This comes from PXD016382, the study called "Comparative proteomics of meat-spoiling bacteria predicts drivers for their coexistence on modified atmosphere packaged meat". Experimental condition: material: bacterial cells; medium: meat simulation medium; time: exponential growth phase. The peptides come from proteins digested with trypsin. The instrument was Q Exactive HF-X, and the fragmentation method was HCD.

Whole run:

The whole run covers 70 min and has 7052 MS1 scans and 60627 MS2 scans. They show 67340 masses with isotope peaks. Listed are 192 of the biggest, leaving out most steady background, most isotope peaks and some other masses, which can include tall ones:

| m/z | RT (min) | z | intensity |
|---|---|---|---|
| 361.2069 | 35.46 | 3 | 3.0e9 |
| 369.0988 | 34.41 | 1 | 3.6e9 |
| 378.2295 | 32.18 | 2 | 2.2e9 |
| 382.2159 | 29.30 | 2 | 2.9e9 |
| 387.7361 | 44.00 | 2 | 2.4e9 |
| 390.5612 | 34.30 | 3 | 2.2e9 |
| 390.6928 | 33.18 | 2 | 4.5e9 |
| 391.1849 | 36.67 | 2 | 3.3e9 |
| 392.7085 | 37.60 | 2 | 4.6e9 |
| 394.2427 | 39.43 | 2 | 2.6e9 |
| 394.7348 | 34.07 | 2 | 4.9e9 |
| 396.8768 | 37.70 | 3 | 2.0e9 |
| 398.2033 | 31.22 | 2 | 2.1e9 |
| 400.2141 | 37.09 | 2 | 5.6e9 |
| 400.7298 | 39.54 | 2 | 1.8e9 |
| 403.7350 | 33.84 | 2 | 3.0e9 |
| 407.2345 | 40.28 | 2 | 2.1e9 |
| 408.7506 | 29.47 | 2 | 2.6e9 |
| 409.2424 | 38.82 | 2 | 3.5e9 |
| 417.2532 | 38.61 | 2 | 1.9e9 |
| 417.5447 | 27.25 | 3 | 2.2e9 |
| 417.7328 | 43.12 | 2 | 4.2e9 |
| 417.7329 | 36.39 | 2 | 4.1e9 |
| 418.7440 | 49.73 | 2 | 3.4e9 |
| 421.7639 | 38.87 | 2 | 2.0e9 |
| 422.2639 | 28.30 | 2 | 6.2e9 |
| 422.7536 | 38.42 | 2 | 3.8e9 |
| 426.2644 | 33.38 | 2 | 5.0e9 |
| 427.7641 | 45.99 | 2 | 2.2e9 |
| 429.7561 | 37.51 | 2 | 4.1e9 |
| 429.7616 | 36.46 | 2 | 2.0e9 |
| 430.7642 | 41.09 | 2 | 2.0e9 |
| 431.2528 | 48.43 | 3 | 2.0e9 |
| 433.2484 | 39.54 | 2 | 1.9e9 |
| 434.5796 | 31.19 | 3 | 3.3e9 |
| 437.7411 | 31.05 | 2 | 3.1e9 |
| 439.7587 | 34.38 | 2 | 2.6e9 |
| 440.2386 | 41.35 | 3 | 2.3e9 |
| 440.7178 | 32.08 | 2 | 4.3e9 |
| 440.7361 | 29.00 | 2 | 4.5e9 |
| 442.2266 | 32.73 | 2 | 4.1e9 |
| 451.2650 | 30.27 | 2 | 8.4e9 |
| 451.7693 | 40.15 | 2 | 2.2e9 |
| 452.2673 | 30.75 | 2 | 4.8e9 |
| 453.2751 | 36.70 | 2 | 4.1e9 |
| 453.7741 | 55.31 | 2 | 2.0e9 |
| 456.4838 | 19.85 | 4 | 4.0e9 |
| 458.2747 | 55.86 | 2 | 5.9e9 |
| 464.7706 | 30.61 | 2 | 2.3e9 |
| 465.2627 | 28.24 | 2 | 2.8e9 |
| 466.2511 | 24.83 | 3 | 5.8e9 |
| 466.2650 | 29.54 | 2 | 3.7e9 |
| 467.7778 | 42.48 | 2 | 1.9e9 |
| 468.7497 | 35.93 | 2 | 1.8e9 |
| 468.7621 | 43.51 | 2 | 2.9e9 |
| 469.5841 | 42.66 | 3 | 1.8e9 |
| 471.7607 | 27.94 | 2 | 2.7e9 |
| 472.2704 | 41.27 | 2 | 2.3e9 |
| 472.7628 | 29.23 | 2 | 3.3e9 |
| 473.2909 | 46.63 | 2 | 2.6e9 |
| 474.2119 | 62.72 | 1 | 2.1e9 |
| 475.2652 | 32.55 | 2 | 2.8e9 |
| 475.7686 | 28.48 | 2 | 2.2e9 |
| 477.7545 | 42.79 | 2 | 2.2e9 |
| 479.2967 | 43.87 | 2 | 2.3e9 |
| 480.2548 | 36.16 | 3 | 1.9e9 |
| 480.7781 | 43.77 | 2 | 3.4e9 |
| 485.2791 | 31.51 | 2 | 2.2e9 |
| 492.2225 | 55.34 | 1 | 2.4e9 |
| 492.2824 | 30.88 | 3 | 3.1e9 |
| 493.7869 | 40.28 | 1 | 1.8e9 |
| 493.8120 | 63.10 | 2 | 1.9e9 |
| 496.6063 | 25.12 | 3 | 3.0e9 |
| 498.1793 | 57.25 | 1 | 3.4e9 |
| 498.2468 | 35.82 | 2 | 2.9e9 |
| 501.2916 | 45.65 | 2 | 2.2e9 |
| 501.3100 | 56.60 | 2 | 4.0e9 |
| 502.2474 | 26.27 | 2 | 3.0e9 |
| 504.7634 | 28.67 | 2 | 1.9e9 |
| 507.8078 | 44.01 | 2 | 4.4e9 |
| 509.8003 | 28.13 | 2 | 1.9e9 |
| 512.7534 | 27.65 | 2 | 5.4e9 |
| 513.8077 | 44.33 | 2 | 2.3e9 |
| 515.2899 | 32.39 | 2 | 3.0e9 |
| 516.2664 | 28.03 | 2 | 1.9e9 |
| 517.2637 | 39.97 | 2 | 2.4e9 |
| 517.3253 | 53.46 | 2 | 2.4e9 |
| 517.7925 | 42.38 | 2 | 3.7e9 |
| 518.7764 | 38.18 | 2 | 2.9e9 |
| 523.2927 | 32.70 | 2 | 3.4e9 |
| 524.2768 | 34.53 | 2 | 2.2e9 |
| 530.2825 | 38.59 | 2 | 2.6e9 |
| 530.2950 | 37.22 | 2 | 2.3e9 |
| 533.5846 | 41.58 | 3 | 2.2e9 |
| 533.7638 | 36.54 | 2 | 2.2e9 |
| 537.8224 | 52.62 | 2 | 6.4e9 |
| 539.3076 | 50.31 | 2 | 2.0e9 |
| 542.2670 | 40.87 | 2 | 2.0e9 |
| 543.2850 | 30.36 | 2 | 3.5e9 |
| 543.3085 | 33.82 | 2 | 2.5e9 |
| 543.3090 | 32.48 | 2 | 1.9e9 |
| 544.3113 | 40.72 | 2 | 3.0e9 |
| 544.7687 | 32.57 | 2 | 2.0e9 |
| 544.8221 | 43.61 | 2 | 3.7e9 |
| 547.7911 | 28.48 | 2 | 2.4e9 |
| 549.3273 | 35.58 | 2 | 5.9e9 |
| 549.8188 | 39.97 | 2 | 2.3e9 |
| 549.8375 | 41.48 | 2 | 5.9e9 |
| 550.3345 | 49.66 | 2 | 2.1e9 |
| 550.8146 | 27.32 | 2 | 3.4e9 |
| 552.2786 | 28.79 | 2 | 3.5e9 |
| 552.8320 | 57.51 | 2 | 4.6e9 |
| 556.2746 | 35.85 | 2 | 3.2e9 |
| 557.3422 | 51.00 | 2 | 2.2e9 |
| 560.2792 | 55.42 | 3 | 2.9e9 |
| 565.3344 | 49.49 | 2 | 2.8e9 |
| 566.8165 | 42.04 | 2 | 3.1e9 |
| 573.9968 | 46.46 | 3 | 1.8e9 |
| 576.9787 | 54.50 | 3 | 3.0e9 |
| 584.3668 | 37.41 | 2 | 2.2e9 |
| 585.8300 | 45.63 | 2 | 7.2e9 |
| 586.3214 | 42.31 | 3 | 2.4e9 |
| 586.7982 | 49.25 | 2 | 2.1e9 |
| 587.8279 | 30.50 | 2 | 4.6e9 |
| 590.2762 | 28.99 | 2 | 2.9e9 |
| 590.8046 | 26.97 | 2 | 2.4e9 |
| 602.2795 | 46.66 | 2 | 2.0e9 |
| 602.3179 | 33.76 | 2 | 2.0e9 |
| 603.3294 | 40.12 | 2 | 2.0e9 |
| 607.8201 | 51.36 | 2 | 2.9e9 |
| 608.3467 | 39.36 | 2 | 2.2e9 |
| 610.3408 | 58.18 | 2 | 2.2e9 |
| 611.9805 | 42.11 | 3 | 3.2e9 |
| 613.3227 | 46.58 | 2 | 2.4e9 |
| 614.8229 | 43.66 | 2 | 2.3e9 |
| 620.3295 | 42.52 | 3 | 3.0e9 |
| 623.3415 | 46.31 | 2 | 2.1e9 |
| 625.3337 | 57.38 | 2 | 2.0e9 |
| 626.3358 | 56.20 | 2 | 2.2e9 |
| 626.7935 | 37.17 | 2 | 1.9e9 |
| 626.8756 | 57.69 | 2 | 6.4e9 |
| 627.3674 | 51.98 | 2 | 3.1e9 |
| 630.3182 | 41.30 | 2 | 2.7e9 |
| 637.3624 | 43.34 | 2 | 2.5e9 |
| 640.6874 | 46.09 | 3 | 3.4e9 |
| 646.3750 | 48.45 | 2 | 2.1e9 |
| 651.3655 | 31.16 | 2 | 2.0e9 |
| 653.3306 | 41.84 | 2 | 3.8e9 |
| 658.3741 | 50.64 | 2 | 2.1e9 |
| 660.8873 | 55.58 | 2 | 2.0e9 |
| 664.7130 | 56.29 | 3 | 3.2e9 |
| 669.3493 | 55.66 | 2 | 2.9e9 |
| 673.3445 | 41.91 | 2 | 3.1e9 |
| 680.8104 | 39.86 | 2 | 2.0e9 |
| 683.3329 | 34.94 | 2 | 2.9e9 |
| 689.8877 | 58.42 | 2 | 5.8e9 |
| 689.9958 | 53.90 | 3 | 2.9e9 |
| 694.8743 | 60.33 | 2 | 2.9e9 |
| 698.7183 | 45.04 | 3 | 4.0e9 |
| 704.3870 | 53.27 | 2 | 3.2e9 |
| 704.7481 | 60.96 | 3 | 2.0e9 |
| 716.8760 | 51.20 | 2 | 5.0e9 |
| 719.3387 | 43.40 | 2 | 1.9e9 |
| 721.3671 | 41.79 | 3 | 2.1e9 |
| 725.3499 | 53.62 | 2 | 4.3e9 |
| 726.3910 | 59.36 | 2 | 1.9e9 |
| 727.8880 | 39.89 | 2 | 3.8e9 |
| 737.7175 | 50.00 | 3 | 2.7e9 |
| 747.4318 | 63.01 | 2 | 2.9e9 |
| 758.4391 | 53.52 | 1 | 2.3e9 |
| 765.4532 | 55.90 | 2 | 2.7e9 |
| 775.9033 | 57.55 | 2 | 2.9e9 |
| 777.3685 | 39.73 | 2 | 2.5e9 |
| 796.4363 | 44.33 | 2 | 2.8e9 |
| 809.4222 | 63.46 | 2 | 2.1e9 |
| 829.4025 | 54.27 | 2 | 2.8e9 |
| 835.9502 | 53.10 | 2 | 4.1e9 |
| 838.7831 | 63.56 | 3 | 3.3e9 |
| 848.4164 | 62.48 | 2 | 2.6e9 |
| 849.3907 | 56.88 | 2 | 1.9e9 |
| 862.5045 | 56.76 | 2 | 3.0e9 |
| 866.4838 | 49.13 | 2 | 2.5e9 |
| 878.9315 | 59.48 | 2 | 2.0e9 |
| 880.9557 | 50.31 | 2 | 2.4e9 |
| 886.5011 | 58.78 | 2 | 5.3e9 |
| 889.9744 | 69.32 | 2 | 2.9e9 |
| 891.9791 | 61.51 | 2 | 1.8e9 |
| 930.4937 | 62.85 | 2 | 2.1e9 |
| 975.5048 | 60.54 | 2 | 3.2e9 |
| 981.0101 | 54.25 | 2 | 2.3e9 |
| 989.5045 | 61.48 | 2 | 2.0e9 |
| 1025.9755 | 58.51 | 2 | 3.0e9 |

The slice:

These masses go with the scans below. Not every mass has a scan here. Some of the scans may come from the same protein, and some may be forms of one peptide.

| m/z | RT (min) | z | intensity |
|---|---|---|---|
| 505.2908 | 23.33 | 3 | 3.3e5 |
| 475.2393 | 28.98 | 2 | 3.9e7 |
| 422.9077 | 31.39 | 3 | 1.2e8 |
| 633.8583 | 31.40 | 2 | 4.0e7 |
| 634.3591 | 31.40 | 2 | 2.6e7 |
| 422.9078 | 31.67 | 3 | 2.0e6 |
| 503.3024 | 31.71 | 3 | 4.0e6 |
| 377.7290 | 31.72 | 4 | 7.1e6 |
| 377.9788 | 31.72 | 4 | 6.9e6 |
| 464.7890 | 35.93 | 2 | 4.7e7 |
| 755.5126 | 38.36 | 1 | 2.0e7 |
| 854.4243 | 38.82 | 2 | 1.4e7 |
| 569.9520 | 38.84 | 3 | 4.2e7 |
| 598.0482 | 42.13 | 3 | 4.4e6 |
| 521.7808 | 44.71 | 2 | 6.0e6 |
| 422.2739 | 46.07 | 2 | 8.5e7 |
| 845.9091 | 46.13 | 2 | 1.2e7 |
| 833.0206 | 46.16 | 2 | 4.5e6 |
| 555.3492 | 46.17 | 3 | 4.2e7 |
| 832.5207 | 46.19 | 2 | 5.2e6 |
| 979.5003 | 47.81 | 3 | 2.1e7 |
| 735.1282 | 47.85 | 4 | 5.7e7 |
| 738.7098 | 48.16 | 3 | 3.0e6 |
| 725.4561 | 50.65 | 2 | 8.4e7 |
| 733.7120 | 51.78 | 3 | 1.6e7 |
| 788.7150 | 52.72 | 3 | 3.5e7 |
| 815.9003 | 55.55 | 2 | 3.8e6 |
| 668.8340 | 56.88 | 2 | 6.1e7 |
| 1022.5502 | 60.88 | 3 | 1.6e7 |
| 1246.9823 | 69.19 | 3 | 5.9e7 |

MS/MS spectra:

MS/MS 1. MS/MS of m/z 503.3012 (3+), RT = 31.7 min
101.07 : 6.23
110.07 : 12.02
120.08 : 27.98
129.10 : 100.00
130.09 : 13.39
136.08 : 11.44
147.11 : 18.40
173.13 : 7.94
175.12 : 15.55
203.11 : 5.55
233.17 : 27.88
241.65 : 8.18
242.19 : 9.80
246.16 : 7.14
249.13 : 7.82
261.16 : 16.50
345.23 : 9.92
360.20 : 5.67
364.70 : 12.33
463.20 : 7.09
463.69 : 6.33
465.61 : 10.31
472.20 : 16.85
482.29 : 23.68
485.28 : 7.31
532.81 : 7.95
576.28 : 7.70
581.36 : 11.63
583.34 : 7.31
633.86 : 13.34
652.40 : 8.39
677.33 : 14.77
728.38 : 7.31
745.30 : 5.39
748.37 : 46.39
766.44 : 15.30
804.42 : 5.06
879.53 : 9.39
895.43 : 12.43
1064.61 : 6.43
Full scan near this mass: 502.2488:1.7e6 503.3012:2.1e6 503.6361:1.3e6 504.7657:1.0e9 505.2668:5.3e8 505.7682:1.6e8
Sequence: IKTTGQLNAVHVAR
Probability correct: 0.99
Next best: none close
Peak assignments: 101.07 imm Q, 110.07 imm H, 175.12 y(1), 241.65 y(4)++, 242.19 b(2), 246.16 y(2), 345.23 y(3), 465.61 y(13)+++, 482.29 y(4), 532.81 y(10)++, 581.36 y(5), 583.34 y(11)++, 633.86 y(12)++, 652.40 y(6), 766.44 y(7), 879.53 y(8), 1064.61 y(10)

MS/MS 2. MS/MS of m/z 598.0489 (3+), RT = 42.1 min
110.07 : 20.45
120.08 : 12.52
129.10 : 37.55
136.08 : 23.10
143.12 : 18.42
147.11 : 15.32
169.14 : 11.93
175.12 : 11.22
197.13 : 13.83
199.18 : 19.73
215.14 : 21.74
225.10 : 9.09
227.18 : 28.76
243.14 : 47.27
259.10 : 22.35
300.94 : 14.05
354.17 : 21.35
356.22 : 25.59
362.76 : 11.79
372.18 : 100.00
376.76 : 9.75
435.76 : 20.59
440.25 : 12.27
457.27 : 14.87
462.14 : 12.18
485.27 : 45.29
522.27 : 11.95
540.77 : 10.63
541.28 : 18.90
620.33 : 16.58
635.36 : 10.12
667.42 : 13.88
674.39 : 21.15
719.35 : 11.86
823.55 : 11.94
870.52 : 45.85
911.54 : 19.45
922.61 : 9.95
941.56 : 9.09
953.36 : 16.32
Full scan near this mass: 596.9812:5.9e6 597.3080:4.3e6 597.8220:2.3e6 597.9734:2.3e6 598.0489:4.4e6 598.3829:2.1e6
Sequence: KSKLPVVVAPVTGQLQK
Probability correct: 0.90
Next best: none close
Peak assignments: 129.10 y(1)-H2O, 147.11 y(1), 376.76 b(7)++, 435.76 y(8)++, 674.39 y(6), 870.52 y(8), 922.61 b(9), 941.56 y(9)

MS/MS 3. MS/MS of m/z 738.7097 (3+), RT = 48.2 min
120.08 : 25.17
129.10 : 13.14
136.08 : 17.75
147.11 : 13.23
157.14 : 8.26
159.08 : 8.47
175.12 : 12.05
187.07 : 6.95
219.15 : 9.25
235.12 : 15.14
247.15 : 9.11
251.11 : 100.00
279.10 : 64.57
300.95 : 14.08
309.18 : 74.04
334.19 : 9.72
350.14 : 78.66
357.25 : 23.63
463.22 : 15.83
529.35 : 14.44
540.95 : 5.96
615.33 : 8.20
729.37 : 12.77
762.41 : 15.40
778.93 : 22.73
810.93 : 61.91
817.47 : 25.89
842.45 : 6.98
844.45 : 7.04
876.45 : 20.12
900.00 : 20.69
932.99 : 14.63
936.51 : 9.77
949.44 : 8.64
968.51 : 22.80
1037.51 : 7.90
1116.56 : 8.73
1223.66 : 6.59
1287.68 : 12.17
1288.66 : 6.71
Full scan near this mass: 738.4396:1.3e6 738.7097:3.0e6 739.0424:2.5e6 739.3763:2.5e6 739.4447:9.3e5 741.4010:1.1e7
Sequence: DYALMPHVHINM(+15.99)YQQPLK
Probability correct: 0.99
Next best: none close
Peak assignments: 129.10 y(1)-H2O, 136.08 imm Y, 147.11 y(1), 235.12 int PH, 251.11 a(2), 279.10 b(2), 334.19 int PHV, 350.14 b(3), 357.25 y(3), 463.22 b(4), 762.41 y(12)++, 778.93 y(13)-CH4SO++, 810.93 y(13)++, 844.45 y(14)-CH4SO++, 876.45 y(14)++, 932.99 y(15)++, 936.51 y(16)-CH4SO++, 968.51 y(16)++, 1037.51 y(8), 1223.66 y(10)-CH4SO, 1287.68 y(10)

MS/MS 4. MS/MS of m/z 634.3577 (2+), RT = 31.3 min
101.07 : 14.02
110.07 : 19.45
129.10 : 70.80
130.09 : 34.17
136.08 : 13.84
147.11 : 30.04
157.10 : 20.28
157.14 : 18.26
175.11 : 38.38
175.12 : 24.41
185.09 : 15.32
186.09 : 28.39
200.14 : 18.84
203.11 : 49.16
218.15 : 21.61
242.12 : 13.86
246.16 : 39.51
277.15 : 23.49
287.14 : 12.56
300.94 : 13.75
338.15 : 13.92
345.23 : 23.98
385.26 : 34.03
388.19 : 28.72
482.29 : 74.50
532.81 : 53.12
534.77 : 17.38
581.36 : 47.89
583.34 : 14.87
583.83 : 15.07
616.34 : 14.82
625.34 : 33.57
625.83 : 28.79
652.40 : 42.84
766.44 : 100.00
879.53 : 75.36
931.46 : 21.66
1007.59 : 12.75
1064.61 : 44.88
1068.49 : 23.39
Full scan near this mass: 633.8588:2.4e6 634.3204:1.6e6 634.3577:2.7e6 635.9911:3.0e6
Sequence: TTGQLNAVHVAR selected as M+1
Probability correct: 0.99
Next best: none close
Peak assignments: 101.07 imm Q, 110.07 imm H, 175.11 a(2), 175.12 y(1), 185.09 b(2)-H2O, 186.09 int GQ, 203.11 b(2), 242.12 b(3)-H2O, 246.16 y(2), 287.14 int TGQ, 345.23 y(3), 388.19 b(4), 482.29 y(4), 532.81 y(10)++, 581.36 y(5), 583.34 y(11)++, 583.83 y(11)++ isotope, 625.34 precursor-NH3++, 652.40 y(6), 766.44 y(7), 879.53 y(8), 1007.59 y(9), 1064.61 y(10)

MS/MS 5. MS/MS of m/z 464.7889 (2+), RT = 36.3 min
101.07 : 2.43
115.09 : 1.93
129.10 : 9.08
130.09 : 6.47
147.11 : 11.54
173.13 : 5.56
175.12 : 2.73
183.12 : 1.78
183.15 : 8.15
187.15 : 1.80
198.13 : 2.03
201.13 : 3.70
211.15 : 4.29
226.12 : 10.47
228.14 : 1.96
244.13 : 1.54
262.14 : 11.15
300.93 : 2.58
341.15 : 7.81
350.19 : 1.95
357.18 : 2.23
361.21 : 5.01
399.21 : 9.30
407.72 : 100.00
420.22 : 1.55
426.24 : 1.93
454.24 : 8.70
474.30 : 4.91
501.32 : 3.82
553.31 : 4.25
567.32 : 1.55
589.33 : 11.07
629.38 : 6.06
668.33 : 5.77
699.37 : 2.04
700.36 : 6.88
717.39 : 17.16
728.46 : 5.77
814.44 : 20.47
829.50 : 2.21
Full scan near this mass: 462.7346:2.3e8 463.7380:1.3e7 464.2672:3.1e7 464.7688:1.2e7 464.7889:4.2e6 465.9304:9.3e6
Sequence: VTVQVQVR
Probability correct: 0.90
Next best: none close
Peak assignments: 101.07 imm Q, 173.13 a(2), 175.12 y(1), 183.12 b(2)-H2O, 201.13 b(2), 501.32 y(4), 629.38 y(5), 728.46 y(6), 829.50 y(7)

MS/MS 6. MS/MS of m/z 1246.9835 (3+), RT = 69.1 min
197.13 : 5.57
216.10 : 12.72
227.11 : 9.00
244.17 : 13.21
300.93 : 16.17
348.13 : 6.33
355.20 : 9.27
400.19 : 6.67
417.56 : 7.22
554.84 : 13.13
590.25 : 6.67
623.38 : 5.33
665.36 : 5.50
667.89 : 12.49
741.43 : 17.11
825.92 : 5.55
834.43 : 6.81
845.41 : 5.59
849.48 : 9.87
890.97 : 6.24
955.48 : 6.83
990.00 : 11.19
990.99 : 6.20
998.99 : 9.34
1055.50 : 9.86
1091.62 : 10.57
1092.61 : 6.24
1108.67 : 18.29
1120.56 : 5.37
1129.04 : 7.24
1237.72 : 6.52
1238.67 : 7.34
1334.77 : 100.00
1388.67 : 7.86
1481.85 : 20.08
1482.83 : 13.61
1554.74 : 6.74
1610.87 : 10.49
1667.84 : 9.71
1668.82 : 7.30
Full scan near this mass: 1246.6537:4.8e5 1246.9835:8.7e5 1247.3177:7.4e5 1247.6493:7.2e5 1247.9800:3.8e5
Sequence: no confident match

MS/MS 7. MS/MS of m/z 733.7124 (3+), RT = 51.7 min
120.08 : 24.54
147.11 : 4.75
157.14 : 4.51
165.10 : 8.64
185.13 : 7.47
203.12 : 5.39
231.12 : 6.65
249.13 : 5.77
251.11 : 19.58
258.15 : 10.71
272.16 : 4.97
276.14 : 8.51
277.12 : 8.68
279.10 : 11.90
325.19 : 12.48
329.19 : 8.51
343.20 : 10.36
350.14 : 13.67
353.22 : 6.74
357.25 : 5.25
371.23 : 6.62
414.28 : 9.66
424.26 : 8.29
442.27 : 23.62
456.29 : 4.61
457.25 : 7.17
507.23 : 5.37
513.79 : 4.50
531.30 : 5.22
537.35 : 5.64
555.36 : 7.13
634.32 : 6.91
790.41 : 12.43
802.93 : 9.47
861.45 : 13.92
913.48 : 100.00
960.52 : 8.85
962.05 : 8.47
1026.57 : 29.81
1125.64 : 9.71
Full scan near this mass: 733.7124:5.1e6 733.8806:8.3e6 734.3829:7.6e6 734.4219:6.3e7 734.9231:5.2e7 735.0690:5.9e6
Sequence: DYALMPHVHINMYQQPLK selected as M+1
Probability correct: 0.70
Next best: anything else, probability 0.30
Peak assignments: 147.11 y(1), 251.11 a(2), 279.10 b(2), 350.14 b(3), 357.25 y(3), 802.93 y(13)++, 960.52 y(16)++

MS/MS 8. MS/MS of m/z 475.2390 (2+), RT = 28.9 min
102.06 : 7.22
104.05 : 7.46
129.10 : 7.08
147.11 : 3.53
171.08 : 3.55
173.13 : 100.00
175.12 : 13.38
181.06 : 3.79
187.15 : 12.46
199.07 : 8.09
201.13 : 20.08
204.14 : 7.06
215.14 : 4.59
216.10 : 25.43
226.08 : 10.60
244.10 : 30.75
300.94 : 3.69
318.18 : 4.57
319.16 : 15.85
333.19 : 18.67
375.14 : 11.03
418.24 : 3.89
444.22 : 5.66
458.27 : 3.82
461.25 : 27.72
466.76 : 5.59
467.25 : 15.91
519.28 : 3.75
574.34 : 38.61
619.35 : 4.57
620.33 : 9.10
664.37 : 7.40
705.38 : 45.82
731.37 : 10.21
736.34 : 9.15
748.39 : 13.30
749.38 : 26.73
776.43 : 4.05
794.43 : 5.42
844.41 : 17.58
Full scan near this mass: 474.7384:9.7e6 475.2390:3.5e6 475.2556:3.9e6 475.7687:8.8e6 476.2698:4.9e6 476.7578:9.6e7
Sequence: NEMLQGTR selected as M+1
Probability correct: 0.99
Next best: none close
Peak assignments: 102.06 imm E, 104.05 imm M, 175.12 y(1), 216.10 a(2), 226.08 b(2)-H2O, 244.10 b(2), 333.19 y(3), 375.14 b(3), 444.22 y(4)-NH3, 461.25 y(4), 574.34 y(5), 705.38 y(6)

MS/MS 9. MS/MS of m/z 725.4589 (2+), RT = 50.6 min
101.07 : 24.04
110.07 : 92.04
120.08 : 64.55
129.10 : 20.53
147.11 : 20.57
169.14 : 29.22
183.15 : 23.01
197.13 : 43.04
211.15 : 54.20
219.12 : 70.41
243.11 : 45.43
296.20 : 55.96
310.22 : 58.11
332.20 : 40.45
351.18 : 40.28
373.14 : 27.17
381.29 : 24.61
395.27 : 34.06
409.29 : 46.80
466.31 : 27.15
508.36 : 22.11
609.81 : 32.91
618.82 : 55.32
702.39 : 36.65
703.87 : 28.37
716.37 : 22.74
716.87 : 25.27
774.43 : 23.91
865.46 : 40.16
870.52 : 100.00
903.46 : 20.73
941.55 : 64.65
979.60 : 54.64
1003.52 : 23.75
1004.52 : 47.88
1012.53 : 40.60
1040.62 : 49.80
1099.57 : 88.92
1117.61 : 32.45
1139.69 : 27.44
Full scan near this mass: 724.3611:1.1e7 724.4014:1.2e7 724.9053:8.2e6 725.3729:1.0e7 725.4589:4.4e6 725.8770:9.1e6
Sequence: LPVVVAPVTGQLQK selected as M+1
Probability correct: 0.90
Next best: none close
Peak assignments: 101.07 imm Q, 129.10 y(1)-H2O, 147.11 y(1), 183.15 a(2), 211.15 b(2), 296.20 int PVV, 310.22 b(3), 381.29 a(4), 395.27 int PVVV, 409.29 b(4), 466.31 int PVVVA, 508.36 b(5), 870.52 y(8), 941.55 y(9), 1040.62 y(10), 1139.69 y(11)

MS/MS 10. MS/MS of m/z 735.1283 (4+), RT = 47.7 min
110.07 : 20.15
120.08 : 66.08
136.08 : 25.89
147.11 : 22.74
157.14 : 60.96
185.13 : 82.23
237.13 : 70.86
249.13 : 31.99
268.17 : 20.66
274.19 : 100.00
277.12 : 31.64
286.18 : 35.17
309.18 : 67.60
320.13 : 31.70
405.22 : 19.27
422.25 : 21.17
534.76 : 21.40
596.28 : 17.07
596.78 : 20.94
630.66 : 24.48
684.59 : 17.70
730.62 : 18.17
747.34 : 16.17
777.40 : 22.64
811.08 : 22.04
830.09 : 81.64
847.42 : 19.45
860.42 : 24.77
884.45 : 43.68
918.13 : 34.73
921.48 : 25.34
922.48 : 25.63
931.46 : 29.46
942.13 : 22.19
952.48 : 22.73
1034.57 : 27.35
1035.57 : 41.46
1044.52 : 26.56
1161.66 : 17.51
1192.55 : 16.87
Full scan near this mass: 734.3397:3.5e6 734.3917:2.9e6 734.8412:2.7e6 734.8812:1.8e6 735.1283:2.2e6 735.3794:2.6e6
Sequence: LATYGTGQQLHAGDLIGTAHAIDQDDVR selected as M+1
Probability correct: 0.90
Next best: none close
Peak assignments: 110.07 imm H, 136.08 imm Y, 157.14 a(2), 185.13 b(2), 268.17 b(3)-H2O, 274.19 y(2), 286.18 b(3), 534.76 y(9)++, 730.62 precursor-NH3++++, 747.34 y(6), 777.40 y(22)+++, 811.08 y(23)+++, 830.09 y(24)+++, 860.42 y(7), 884.45 y(25)+++, 918.13 y(26)+++, 931.46 y(8), 952.48 y(18)++

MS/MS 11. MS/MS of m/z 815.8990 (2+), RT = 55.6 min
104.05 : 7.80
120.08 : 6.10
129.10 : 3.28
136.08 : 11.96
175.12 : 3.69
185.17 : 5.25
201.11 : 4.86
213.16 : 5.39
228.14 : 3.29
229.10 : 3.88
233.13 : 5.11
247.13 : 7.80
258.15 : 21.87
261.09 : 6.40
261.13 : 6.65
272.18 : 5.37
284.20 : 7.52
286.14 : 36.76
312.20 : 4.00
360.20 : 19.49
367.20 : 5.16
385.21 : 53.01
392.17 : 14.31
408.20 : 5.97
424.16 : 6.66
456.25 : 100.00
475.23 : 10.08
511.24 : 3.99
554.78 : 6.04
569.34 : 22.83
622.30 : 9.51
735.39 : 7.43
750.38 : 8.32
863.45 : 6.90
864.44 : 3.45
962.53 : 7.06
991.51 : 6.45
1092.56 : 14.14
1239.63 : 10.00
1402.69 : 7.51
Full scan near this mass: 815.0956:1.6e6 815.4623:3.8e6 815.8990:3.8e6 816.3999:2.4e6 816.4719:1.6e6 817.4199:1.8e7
Sequence: MPYFTQQLFN(+0.98)GQR
Probability correct: 0.99
Next best: none close
Peak assignments: 104.05 imm M, 120.08 imm F, 136.08 imm Y, 175.12 y(1), 201.11 a(2), 360.20 y(3), 392.17 b(3), 408.20 int PYF, 475.23 y(4), 622.30 y(5), 735.39 y(6), 750.38 y(12)++, 863.45 y(7), 991.51 y(8), 1092.56 y(9), 1239.63 y(10), 1402.69 y(11)

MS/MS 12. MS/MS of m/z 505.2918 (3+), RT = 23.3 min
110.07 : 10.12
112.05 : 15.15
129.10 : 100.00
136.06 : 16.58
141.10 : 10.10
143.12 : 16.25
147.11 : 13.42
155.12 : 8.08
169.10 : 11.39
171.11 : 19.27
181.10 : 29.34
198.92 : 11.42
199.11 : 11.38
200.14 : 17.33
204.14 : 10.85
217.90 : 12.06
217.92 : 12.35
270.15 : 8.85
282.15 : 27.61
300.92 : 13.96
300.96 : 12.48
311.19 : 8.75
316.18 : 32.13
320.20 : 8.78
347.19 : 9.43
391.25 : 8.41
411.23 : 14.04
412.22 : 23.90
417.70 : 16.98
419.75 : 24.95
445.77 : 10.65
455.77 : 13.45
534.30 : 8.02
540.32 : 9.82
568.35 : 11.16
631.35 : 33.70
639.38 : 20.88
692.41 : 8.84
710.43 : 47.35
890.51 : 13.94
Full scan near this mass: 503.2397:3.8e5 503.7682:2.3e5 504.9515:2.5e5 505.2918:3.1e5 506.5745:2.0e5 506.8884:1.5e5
Sequence: no confident match

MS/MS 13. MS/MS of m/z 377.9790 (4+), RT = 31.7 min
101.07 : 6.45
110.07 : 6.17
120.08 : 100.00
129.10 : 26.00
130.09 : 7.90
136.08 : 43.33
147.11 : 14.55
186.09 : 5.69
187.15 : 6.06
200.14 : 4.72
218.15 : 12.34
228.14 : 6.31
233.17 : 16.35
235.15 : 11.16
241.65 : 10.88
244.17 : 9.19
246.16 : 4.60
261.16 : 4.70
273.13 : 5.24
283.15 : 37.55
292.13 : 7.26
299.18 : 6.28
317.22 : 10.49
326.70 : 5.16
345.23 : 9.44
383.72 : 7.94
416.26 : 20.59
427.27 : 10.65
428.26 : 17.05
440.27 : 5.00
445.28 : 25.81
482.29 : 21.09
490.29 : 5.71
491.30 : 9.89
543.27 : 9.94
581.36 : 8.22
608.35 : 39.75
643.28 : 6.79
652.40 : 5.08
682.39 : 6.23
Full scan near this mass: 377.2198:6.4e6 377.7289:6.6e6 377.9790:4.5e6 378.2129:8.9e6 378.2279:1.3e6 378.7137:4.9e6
Sequence: IKTTGQLNAVHVAR selected as M+1
Probability correct: 0.90
Next best: none close
Peak assignments: 101.07 imm Q, 110.07 imm H, 241.65 y(4)++, 246.16 y(2), 326.70 y(6)++, 345.23 y(3), 383.72 y(7)++, 440.27 y(8)++, 482.29 y(4), 581.36 y(5), 652.40 y(6)

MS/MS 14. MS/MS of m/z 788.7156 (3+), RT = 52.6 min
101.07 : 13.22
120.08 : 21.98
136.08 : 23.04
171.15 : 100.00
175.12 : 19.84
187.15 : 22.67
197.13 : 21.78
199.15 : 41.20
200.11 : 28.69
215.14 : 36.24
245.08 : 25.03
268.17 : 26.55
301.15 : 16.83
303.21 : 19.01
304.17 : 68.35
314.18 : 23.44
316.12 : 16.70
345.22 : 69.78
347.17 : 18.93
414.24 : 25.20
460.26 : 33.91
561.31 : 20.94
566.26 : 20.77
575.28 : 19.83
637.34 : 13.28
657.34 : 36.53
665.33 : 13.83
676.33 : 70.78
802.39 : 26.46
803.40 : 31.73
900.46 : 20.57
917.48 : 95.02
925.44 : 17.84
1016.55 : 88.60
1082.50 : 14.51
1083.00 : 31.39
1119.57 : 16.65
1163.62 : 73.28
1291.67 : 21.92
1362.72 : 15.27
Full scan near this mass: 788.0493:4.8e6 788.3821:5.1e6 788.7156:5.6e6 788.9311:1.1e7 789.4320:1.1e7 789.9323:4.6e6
Sequence: VVDEANEGQETAGFIHVFDER selected as M+2
Probability correct: 0.85
Next best: VVDEAN(+0.98)EGQETAGFIHVFDER selected as M+1, probability 0.05
Peak assignments (first sequence): 101.07 imm Q, 120.08 imm F, 171.15 a(2), 175.12 y(1), 199.15 b(2), 304.17 y(2), 314.18 b(3), 316.12 int DEA, 566.26 y(4), 665.33 y(5), 802.39 y(6), 803.40 y(14)++, 1082.50 y(19)++, 1083.00 y(19)++ isotope, 1119.57 y(9), 1291.67 y(11)

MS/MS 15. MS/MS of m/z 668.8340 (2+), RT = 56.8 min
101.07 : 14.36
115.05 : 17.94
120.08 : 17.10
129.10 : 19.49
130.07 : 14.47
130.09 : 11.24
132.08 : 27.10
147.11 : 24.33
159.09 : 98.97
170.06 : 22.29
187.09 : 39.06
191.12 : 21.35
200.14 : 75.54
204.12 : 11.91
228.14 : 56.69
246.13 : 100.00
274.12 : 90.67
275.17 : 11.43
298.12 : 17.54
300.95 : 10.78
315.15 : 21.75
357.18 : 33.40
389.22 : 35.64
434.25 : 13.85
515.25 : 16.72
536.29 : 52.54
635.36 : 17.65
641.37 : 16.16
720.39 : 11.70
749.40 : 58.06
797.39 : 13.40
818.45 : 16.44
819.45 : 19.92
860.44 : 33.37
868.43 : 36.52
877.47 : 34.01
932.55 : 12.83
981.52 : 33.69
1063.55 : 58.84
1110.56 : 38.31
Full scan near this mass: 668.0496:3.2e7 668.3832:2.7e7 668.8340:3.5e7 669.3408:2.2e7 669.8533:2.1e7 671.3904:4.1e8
Sequence: SWWQNVFNQK
Probability correct: 0.99
Next best: none close
Peak assignments: 101.07 imm Q, 120.08 imm F, 129.10 y(1)-H2O, 130.09 y(1)-NH3, 147.11 y(1), 159.09 imm W, 246.13 a(2), 274.12 b(2), 275.17 y(2), 315.15 int WQ, 389.22 y(3), 536.29 y(4), 635.36 y(5), 749.40 y(6), 860.44 y(7)-NH3, 877.47 y(7), 1063.55 y(8)
Apparently also in the isolation window: NLEIAESFWTK, charge 2, m/z 669.35; its peaks: 228.14 b(2), 357.18 b(3), 434.25 y(3), 797.39 y(6), 868.43 y(7), 981.52 y(8), 1110.56 y(9)

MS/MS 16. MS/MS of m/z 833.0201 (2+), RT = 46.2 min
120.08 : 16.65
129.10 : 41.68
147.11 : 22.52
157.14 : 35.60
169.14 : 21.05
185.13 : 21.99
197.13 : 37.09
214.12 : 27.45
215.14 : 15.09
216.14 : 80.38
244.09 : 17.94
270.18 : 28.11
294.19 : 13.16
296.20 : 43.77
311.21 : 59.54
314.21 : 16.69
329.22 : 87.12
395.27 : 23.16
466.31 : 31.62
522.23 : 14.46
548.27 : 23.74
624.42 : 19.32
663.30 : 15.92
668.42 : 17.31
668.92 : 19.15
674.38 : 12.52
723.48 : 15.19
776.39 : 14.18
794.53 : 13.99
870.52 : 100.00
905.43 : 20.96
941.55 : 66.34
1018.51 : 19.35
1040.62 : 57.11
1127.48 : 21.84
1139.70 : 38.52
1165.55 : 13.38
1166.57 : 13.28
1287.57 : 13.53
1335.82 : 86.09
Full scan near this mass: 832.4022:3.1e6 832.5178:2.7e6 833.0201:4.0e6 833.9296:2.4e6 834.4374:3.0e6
Sequence: SKLPVVVAPVTGQLQK selected as M+1
Probability correct: 0.99
Next best: none close
Peak assignments: 129.10 y(1)-H2O, 147.11 y(1), 169.14 int PV-CO, 197.13 int PV, 216.14 b(2), 270.18 int VVA, 296.20 int PVV, 311.21 b(3)-H2O, 329.22 b(3), 395.27 int PVVV, 466.31 int PVVVA, 624.42 b(6), 668.42 y(13)++, 668.92 y(13)++ isotope, 794.53 b(8), 870.52 y(8), 941.55 y(9), 1040.62 y(10), 1139.70 y(11), 1335.82 y(13)

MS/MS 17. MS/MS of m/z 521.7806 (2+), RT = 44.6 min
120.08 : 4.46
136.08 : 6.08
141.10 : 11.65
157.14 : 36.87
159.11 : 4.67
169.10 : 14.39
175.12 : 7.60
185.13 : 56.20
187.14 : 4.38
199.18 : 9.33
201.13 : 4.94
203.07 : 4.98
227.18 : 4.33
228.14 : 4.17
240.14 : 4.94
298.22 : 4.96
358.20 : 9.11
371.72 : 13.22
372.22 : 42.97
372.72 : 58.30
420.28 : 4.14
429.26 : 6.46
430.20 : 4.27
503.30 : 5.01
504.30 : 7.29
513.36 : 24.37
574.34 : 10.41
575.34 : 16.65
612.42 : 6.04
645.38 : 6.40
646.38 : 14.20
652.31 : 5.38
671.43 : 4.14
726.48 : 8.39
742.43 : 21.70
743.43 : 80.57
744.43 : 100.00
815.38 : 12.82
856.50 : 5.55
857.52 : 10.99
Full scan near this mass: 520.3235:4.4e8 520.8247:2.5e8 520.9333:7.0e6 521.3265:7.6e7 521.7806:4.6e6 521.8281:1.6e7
Sequence: none found

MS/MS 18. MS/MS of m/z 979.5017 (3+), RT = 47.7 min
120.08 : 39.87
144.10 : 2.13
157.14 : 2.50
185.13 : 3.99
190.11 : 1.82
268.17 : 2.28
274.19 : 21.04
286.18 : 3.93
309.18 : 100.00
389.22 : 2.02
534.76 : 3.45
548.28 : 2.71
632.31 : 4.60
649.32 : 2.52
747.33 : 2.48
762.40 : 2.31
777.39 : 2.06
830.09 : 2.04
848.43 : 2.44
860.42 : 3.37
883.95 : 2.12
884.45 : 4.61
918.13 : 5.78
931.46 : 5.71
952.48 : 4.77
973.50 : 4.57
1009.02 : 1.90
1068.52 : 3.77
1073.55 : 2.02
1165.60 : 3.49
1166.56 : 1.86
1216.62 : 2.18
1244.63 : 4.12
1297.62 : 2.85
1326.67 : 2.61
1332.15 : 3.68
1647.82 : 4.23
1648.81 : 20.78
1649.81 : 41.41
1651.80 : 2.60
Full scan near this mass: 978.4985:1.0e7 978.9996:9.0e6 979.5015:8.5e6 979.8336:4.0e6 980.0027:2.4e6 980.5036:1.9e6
Sequence: LATYGTGQQLHAGDLIGTAHAIDQDDVR
Probability correct: 0.99
Next best: none close
Peak assignments: 157.14 a(2), 185.13 b(2), 268.17 b(3)-H2O, 274.19 y(2), 286.18 b(3), 389.22 y(3), 534.76 y(9)++, 632.31 y(5), 649.32 y(12)++, 747.33 y(6), 762.40 y(14)++, 848.43 y(16)++, 860.42 y(7), 883.95 y(17)++, 884.45 y(25)+++, 918.13 y(26)+++, 931.46 y(8), 952.48 y(18)++, 973.50 precursor-H2O+++, 1009.02 y(19)++, 1068.52 y(9), 1165.60 y(22)++, 1244.63 y(24)++, 1297.62 y(12), 1332.15 b(26)++

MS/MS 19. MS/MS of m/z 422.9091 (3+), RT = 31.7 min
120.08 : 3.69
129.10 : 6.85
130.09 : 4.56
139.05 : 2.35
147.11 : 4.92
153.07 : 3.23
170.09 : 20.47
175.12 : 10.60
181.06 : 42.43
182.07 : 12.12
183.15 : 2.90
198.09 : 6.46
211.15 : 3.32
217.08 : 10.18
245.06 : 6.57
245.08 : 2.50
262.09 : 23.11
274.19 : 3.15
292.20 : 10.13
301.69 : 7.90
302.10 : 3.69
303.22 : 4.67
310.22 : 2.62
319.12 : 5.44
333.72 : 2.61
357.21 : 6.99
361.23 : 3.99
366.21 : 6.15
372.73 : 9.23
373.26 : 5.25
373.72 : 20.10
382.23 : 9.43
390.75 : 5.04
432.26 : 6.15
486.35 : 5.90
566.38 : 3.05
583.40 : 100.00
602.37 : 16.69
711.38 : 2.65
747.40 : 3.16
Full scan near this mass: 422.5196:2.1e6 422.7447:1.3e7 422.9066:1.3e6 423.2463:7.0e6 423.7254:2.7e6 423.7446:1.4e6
Sequence: TTGQLNAVHVAR
Probability correct: 0.60
Next best: anything else, probability 0.40
Peak assignments: 175.12 y(1)

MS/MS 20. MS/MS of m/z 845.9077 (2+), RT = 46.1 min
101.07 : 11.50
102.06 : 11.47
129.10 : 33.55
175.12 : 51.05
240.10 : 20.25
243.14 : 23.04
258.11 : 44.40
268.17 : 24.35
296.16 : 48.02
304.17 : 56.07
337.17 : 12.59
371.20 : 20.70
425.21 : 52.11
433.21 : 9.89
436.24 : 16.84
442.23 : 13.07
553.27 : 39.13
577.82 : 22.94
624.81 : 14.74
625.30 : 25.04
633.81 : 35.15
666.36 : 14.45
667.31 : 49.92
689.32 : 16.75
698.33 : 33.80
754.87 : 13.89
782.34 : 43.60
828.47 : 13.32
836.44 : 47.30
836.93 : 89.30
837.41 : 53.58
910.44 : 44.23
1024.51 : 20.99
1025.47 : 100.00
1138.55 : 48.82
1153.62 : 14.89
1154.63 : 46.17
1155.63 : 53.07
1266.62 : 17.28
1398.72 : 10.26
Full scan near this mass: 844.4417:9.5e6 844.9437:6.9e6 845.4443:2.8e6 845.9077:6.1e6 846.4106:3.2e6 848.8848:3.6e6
Sequence: (-17.03)-QAIEQIDKDSFEER
Probability correct: 0.99
Next best: none close
Peak assignments: 101.07 imm Q, 102.06 imm E, 175.12 y(1), 240.10 int EQ-H2O, 243.14 int IE, 258.11 int EQ, 268.17 a(3), 296.16 b(3), 304.17 y(2), 371.20 int IEQ, 425.21 b(4), 433.21 y(3), 442.23 int AIEQ, 553.27 b(5), 624.81 y(10)-H2O++, 625.30 y(10)-NH3++, 633.81 y(10)++, 666.36 b(6), 667.31 y(5), 689.32 y(11)-H2O++, 698.33 y(11)++, 754.87 y(12)++, 782.34 y(6), 910.44 y(7), 1024.51 b(9), 1025.47 y(8), 1138.55 y(9), 1266.62 y(10)

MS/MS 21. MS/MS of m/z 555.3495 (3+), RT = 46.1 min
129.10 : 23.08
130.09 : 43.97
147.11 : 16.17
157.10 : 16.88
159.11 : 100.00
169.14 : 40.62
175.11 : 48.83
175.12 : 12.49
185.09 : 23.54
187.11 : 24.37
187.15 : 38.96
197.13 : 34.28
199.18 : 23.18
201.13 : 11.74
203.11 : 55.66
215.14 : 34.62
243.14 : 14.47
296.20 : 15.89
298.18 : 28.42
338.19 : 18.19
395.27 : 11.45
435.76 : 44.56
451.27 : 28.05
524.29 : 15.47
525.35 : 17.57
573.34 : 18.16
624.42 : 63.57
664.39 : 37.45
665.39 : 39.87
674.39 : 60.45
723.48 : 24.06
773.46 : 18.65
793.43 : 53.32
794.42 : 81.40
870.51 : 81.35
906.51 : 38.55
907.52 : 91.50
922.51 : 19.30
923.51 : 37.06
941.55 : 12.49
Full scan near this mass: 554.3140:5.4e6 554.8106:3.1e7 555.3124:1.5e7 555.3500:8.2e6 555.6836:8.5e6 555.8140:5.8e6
Relative to scan 2, the neutral mass is about 128.10 Da lighter. The peaks in common include scan 2's y(1), y(6), y(8), y(8)++ and y(9).
Sequence: SKLPVVVAPVTGQLQK
Probability correct: 0.98
Next best: none close
Peak assignments: 129.10 y(1)-H2O, 130.09 y(1)-NH3, 147.11 y(1), 296.20 int PVV, 298.18 int PVT, 395.27 int PVVV, 435.76 y(8)++, 525.35 b(5), 573.34 y(5), 624.42 b(6), 674.39 y(6), 723.48 b(7), 773.46 y(7), 870.51 y(8), 941.55 y(9)
Apparently also in the isolation window: TTIENVLYR, charge 2, m/z 554.81; its peaks: 175.12 y(1), 203.11 b(2), 338.19 y(2), 451.27 y(3), 664.39 y(5), 793.43 y(6), 906.51 y(7)

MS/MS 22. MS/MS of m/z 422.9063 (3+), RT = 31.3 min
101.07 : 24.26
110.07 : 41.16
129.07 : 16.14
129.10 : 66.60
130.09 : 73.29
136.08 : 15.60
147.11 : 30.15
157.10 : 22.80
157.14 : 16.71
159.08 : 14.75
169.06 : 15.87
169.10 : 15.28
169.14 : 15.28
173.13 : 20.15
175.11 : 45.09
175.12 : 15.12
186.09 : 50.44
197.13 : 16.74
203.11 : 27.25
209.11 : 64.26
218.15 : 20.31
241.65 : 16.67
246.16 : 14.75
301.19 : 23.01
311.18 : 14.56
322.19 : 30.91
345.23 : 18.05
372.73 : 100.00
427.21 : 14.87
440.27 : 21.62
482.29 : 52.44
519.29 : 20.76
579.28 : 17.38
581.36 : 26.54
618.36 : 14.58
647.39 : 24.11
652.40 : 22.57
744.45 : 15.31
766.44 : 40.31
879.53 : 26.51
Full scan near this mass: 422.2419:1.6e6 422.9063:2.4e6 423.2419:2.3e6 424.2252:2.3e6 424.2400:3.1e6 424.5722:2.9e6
Against scan 1, this peptide measures about 241.18 Da lighter. Recurring here: that scan's y(2), y(3), y(4), y(4)++, y(5), y(6), y(7) and y(8).
Sequence: TTGQLNAVHVAR
Probability correct: 0.99
Next best: none close
Peak assignments: 101.07 imm Q, 110.07 imm H, 175.11 a(2), 175.12 y(1), 203.11 b(2), 241.65 y(4)++, 246.16 y(2), 345.23 y(3), 440.27 y(8)++, 482.29 y(4), 581.36 y(5), 652.40 y(6), 766.44 y(7), 879.53 y(8)

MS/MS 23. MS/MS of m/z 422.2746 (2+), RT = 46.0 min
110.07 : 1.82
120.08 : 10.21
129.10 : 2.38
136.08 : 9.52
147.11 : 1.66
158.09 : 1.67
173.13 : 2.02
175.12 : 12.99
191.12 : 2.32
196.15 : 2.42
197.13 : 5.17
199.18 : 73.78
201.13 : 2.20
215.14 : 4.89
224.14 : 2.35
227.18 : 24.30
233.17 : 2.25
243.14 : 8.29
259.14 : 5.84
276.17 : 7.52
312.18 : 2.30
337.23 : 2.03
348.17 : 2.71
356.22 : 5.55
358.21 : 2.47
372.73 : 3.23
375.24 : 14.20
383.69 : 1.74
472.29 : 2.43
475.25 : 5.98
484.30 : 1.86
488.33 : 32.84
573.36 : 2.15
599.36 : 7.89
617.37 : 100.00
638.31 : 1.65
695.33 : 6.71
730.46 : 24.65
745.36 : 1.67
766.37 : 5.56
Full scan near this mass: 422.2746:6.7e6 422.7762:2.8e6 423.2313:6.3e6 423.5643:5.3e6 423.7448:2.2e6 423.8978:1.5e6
Sequence: LLELVTR
Probability correct: 0.99
Next best: none close
Peak assignments: 158.09 y(1)-NH3, 173.13 int VT-CO, 175.12 y(1), 199.18 a(2), 201.13 int VT, 215.14 int LE-CO, 227.18 b(2), 243.14 int LE, 259.14 y(2)-NH3, 276.17 y(2), 356.22 b(3), 358.21 y(3)-NH3, 375.24 y(3), 488.33 y(4), 599.36 y(5)-H2O, 617.37 y(5), 730.46 y(6)

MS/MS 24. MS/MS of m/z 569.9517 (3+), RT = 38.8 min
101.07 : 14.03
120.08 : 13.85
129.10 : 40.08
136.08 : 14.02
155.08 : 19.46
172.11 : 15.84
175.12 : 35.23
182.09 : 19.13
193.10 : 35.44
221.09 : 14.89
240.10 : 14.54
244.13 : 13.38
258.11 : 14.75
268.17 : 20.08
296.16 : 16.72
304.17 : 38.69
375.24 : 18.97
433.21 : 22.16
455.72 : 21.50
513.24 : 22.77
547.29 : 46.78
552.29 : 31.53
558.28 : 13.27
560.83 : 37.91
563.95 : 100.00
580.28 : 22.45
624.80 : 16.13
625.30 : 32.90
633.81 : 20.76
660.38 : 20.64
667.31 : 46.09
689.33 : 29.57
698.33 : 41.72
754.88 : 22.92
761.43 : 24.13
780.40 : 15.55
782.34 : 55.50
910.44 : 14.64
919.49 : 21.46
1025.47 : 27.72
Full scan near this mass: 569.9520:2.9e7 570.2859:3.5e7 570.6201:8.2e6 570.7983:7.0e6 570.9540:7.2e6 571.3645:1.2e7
Compared with scan 20, the neutral mass is about 17.03 Da heavier. Recurring here: scan 20's y(3), y(5), y(6), y(7), y(8), y(10)++, y(11)++ and y(12)++.
Sequence: QAIEQIDKDSFEER
Probability correct: 0.99
Next best: none close
Peak assignments: 101.07 a(1), 120.08 imm F, 172.11 a(2), 175.12 y(1), 182.09 b(2)-H2O, 240.10 int EQ-H2O, 244.13 int DK, 258.11 int EQ, 296.16 b(3)-NH3, 304.17 y(2), 433.21 y(3), 455.72 y(7)++, 513.24 y(8)++, 552.29 b(5)-H2O, 563.95 precursor-H2O+++, 580.28 y(4), 624.80 y(10)-H2O++, 625.30 y(10)-NH3++, 633.81 y(10)++, 667.31 y(5), 689.33 y(11)-H2O++, 698.33 y(11)++, 754.88 y(12)++, 780.40 b(7)-H2O, 782.34 y(6), 910.44 y(7), 1025.47 y(8)

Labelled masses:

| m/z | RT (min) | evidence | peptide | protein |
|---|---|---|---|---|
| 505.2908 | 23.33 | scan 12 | not assigned | - |
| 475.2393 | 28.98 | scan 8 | NEMLQGTR selected as M+1 | PTS sugar transporter subunit IIA (A0ABS7V2Q1) |
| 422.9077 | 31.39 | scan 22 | TTGQLNAVHVAR | PTS sugar transporter subunit IIA (A0ABS7V2Q1) |
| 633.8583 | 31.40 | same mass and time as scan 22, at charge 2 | TTGQLNAVHVAR | PTS sugar transporter subunit IIA (A0ABS7V2Q1) |
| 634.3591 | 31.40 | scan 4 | TTGQLNAVHVAR selected as M+1 | PTS sugar transporter subunit IIA (A0ABS7V2Q1) |
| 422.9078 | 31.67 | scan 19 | TTGQLNAVHVAR (uncertain) | PTS sugar transporter subunit IIA (A0ABS7V2Q1), if the peptide is right |
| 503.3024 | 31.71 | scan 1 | IKTTGQLNAVHVAR | PTS sugar transporter subunit IIA (A0ABS7V2Q1) |
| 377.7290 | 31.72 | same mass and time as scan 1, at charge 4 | IKTTGQLNAVHVAR | PTS sugar transporter subunit IIA (A0ABS7V2Q1) |
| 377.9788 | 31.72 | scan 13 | IKTTGQLNAVHVAR selected as M+1 | PTS sugar transporter subunit IIA (A0ABS7V2Q1) |
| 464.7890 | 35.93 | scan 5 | VTVQVQVR | PTS sugar transporter subunit IIA (A0ABS7V2Q1) |
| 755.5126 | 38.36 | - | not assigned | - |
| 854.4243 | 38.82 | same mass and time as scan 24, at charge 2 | QAIEQIDKDSFEER | DUF3013 family protein (A0AB35G1G6) |
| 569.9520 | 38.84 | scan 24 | QAIEQIDKDSFEER | DUF3013 family protein (A0AB35G1G6) |
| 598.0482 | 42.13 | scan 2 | KSKLPVVVAPVTGQLQK | PTS sugar transporter subunit IIA (A0ABS7V2Q1) |
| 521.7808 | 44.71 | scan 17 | not assigned | - |
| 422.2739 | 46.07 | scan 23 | LLELVTR | DUF3013 family protein (A0AB35G1G6) |
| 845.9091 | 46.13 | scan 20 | (-17.03)-QAIEQIDKDSFEER | DUF3013 family protein (A0AB35G1G6) |
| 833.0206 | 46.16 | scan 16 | SKLPVVVAPVTGQLQK selected as M+1 | PTS sugar transporter subunit IIA (A0ABS7V2Q1) |
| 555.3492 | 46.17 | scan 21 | SKLPVVVAPVTGQLQK | PTS sugar transporter subunit IIA (A0ABS7V2Q1) |
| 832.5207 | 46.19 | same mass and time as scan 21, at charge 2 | SKLPVVVAPVTGQLQK | PTS sugar transporter subunit IIA (A0ABS7V2Q1) |
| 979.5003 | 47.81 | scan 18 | LATYGTGQQLHAGDLIGTAHAIDQDDVR | PTS sugar transporter subunit IIA (A0ABS7V2Q1) |
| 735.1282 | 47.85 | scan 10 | LATYGTGQQLHAGDLIGTAHAIDQDDVR selected as M+1 | PTS sugar transporter subunit IIA (A0ABS7V2Q1) |
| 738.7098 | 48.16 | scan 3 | DYALMPHVHINM(+15.99)YQQPLK | DUF3013 family protein (A0AB35G1G6) |
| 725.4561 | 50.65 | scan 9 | LPVVVAPVTGQLQK selected as M+1 | PTS sugar transporter subunit IIA (A0ABS7V2Q1) |
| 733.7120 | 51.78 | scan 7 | DYALMPHVHINMYQQPLK selected as M+1 (uncertain) | DUF3013 family protein (A0AB35G1G6), if the peptide is right |
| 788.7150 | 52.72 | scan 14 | VVDEANEGQETAGFIHVFDER selected as M+2 | DUF3013 family protein (A0AB35G1G6) |
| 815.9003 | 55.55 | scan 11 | MPYFTQQLFN(+0.98)GQR | DUF3013 family protein (A0AB35G1G6) |
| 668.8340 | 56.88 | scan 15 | SWWQNVFNQK | PTS sugar transporter subunit IIA (A0ABS7V2Q1) |
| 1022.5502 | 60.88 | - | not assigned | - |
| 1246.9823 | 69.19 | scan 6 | not assigned | - |

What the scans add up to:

- Scans 1, 2, 4, 5, 8, 9, 10, 13, 15, 16, 18, 21 and 22: 9 peptides of PTS sugar transporter subunit IIA (KIJ07_04370, A0ABS7V2Q1). These scans cover residues 2-11, 17-47 and 96-139 of its 173 residues. Scan 19 may belong here too.
- Scans 3, 11, 14, 20, 23 and 24: 5 peptides of DUF3013 family protein (KII88_08355, A0AB35G1G6). These scans cover residues 1-13, 19-39 and 100-138 of its 180 residues. Scan 7 may belong here too.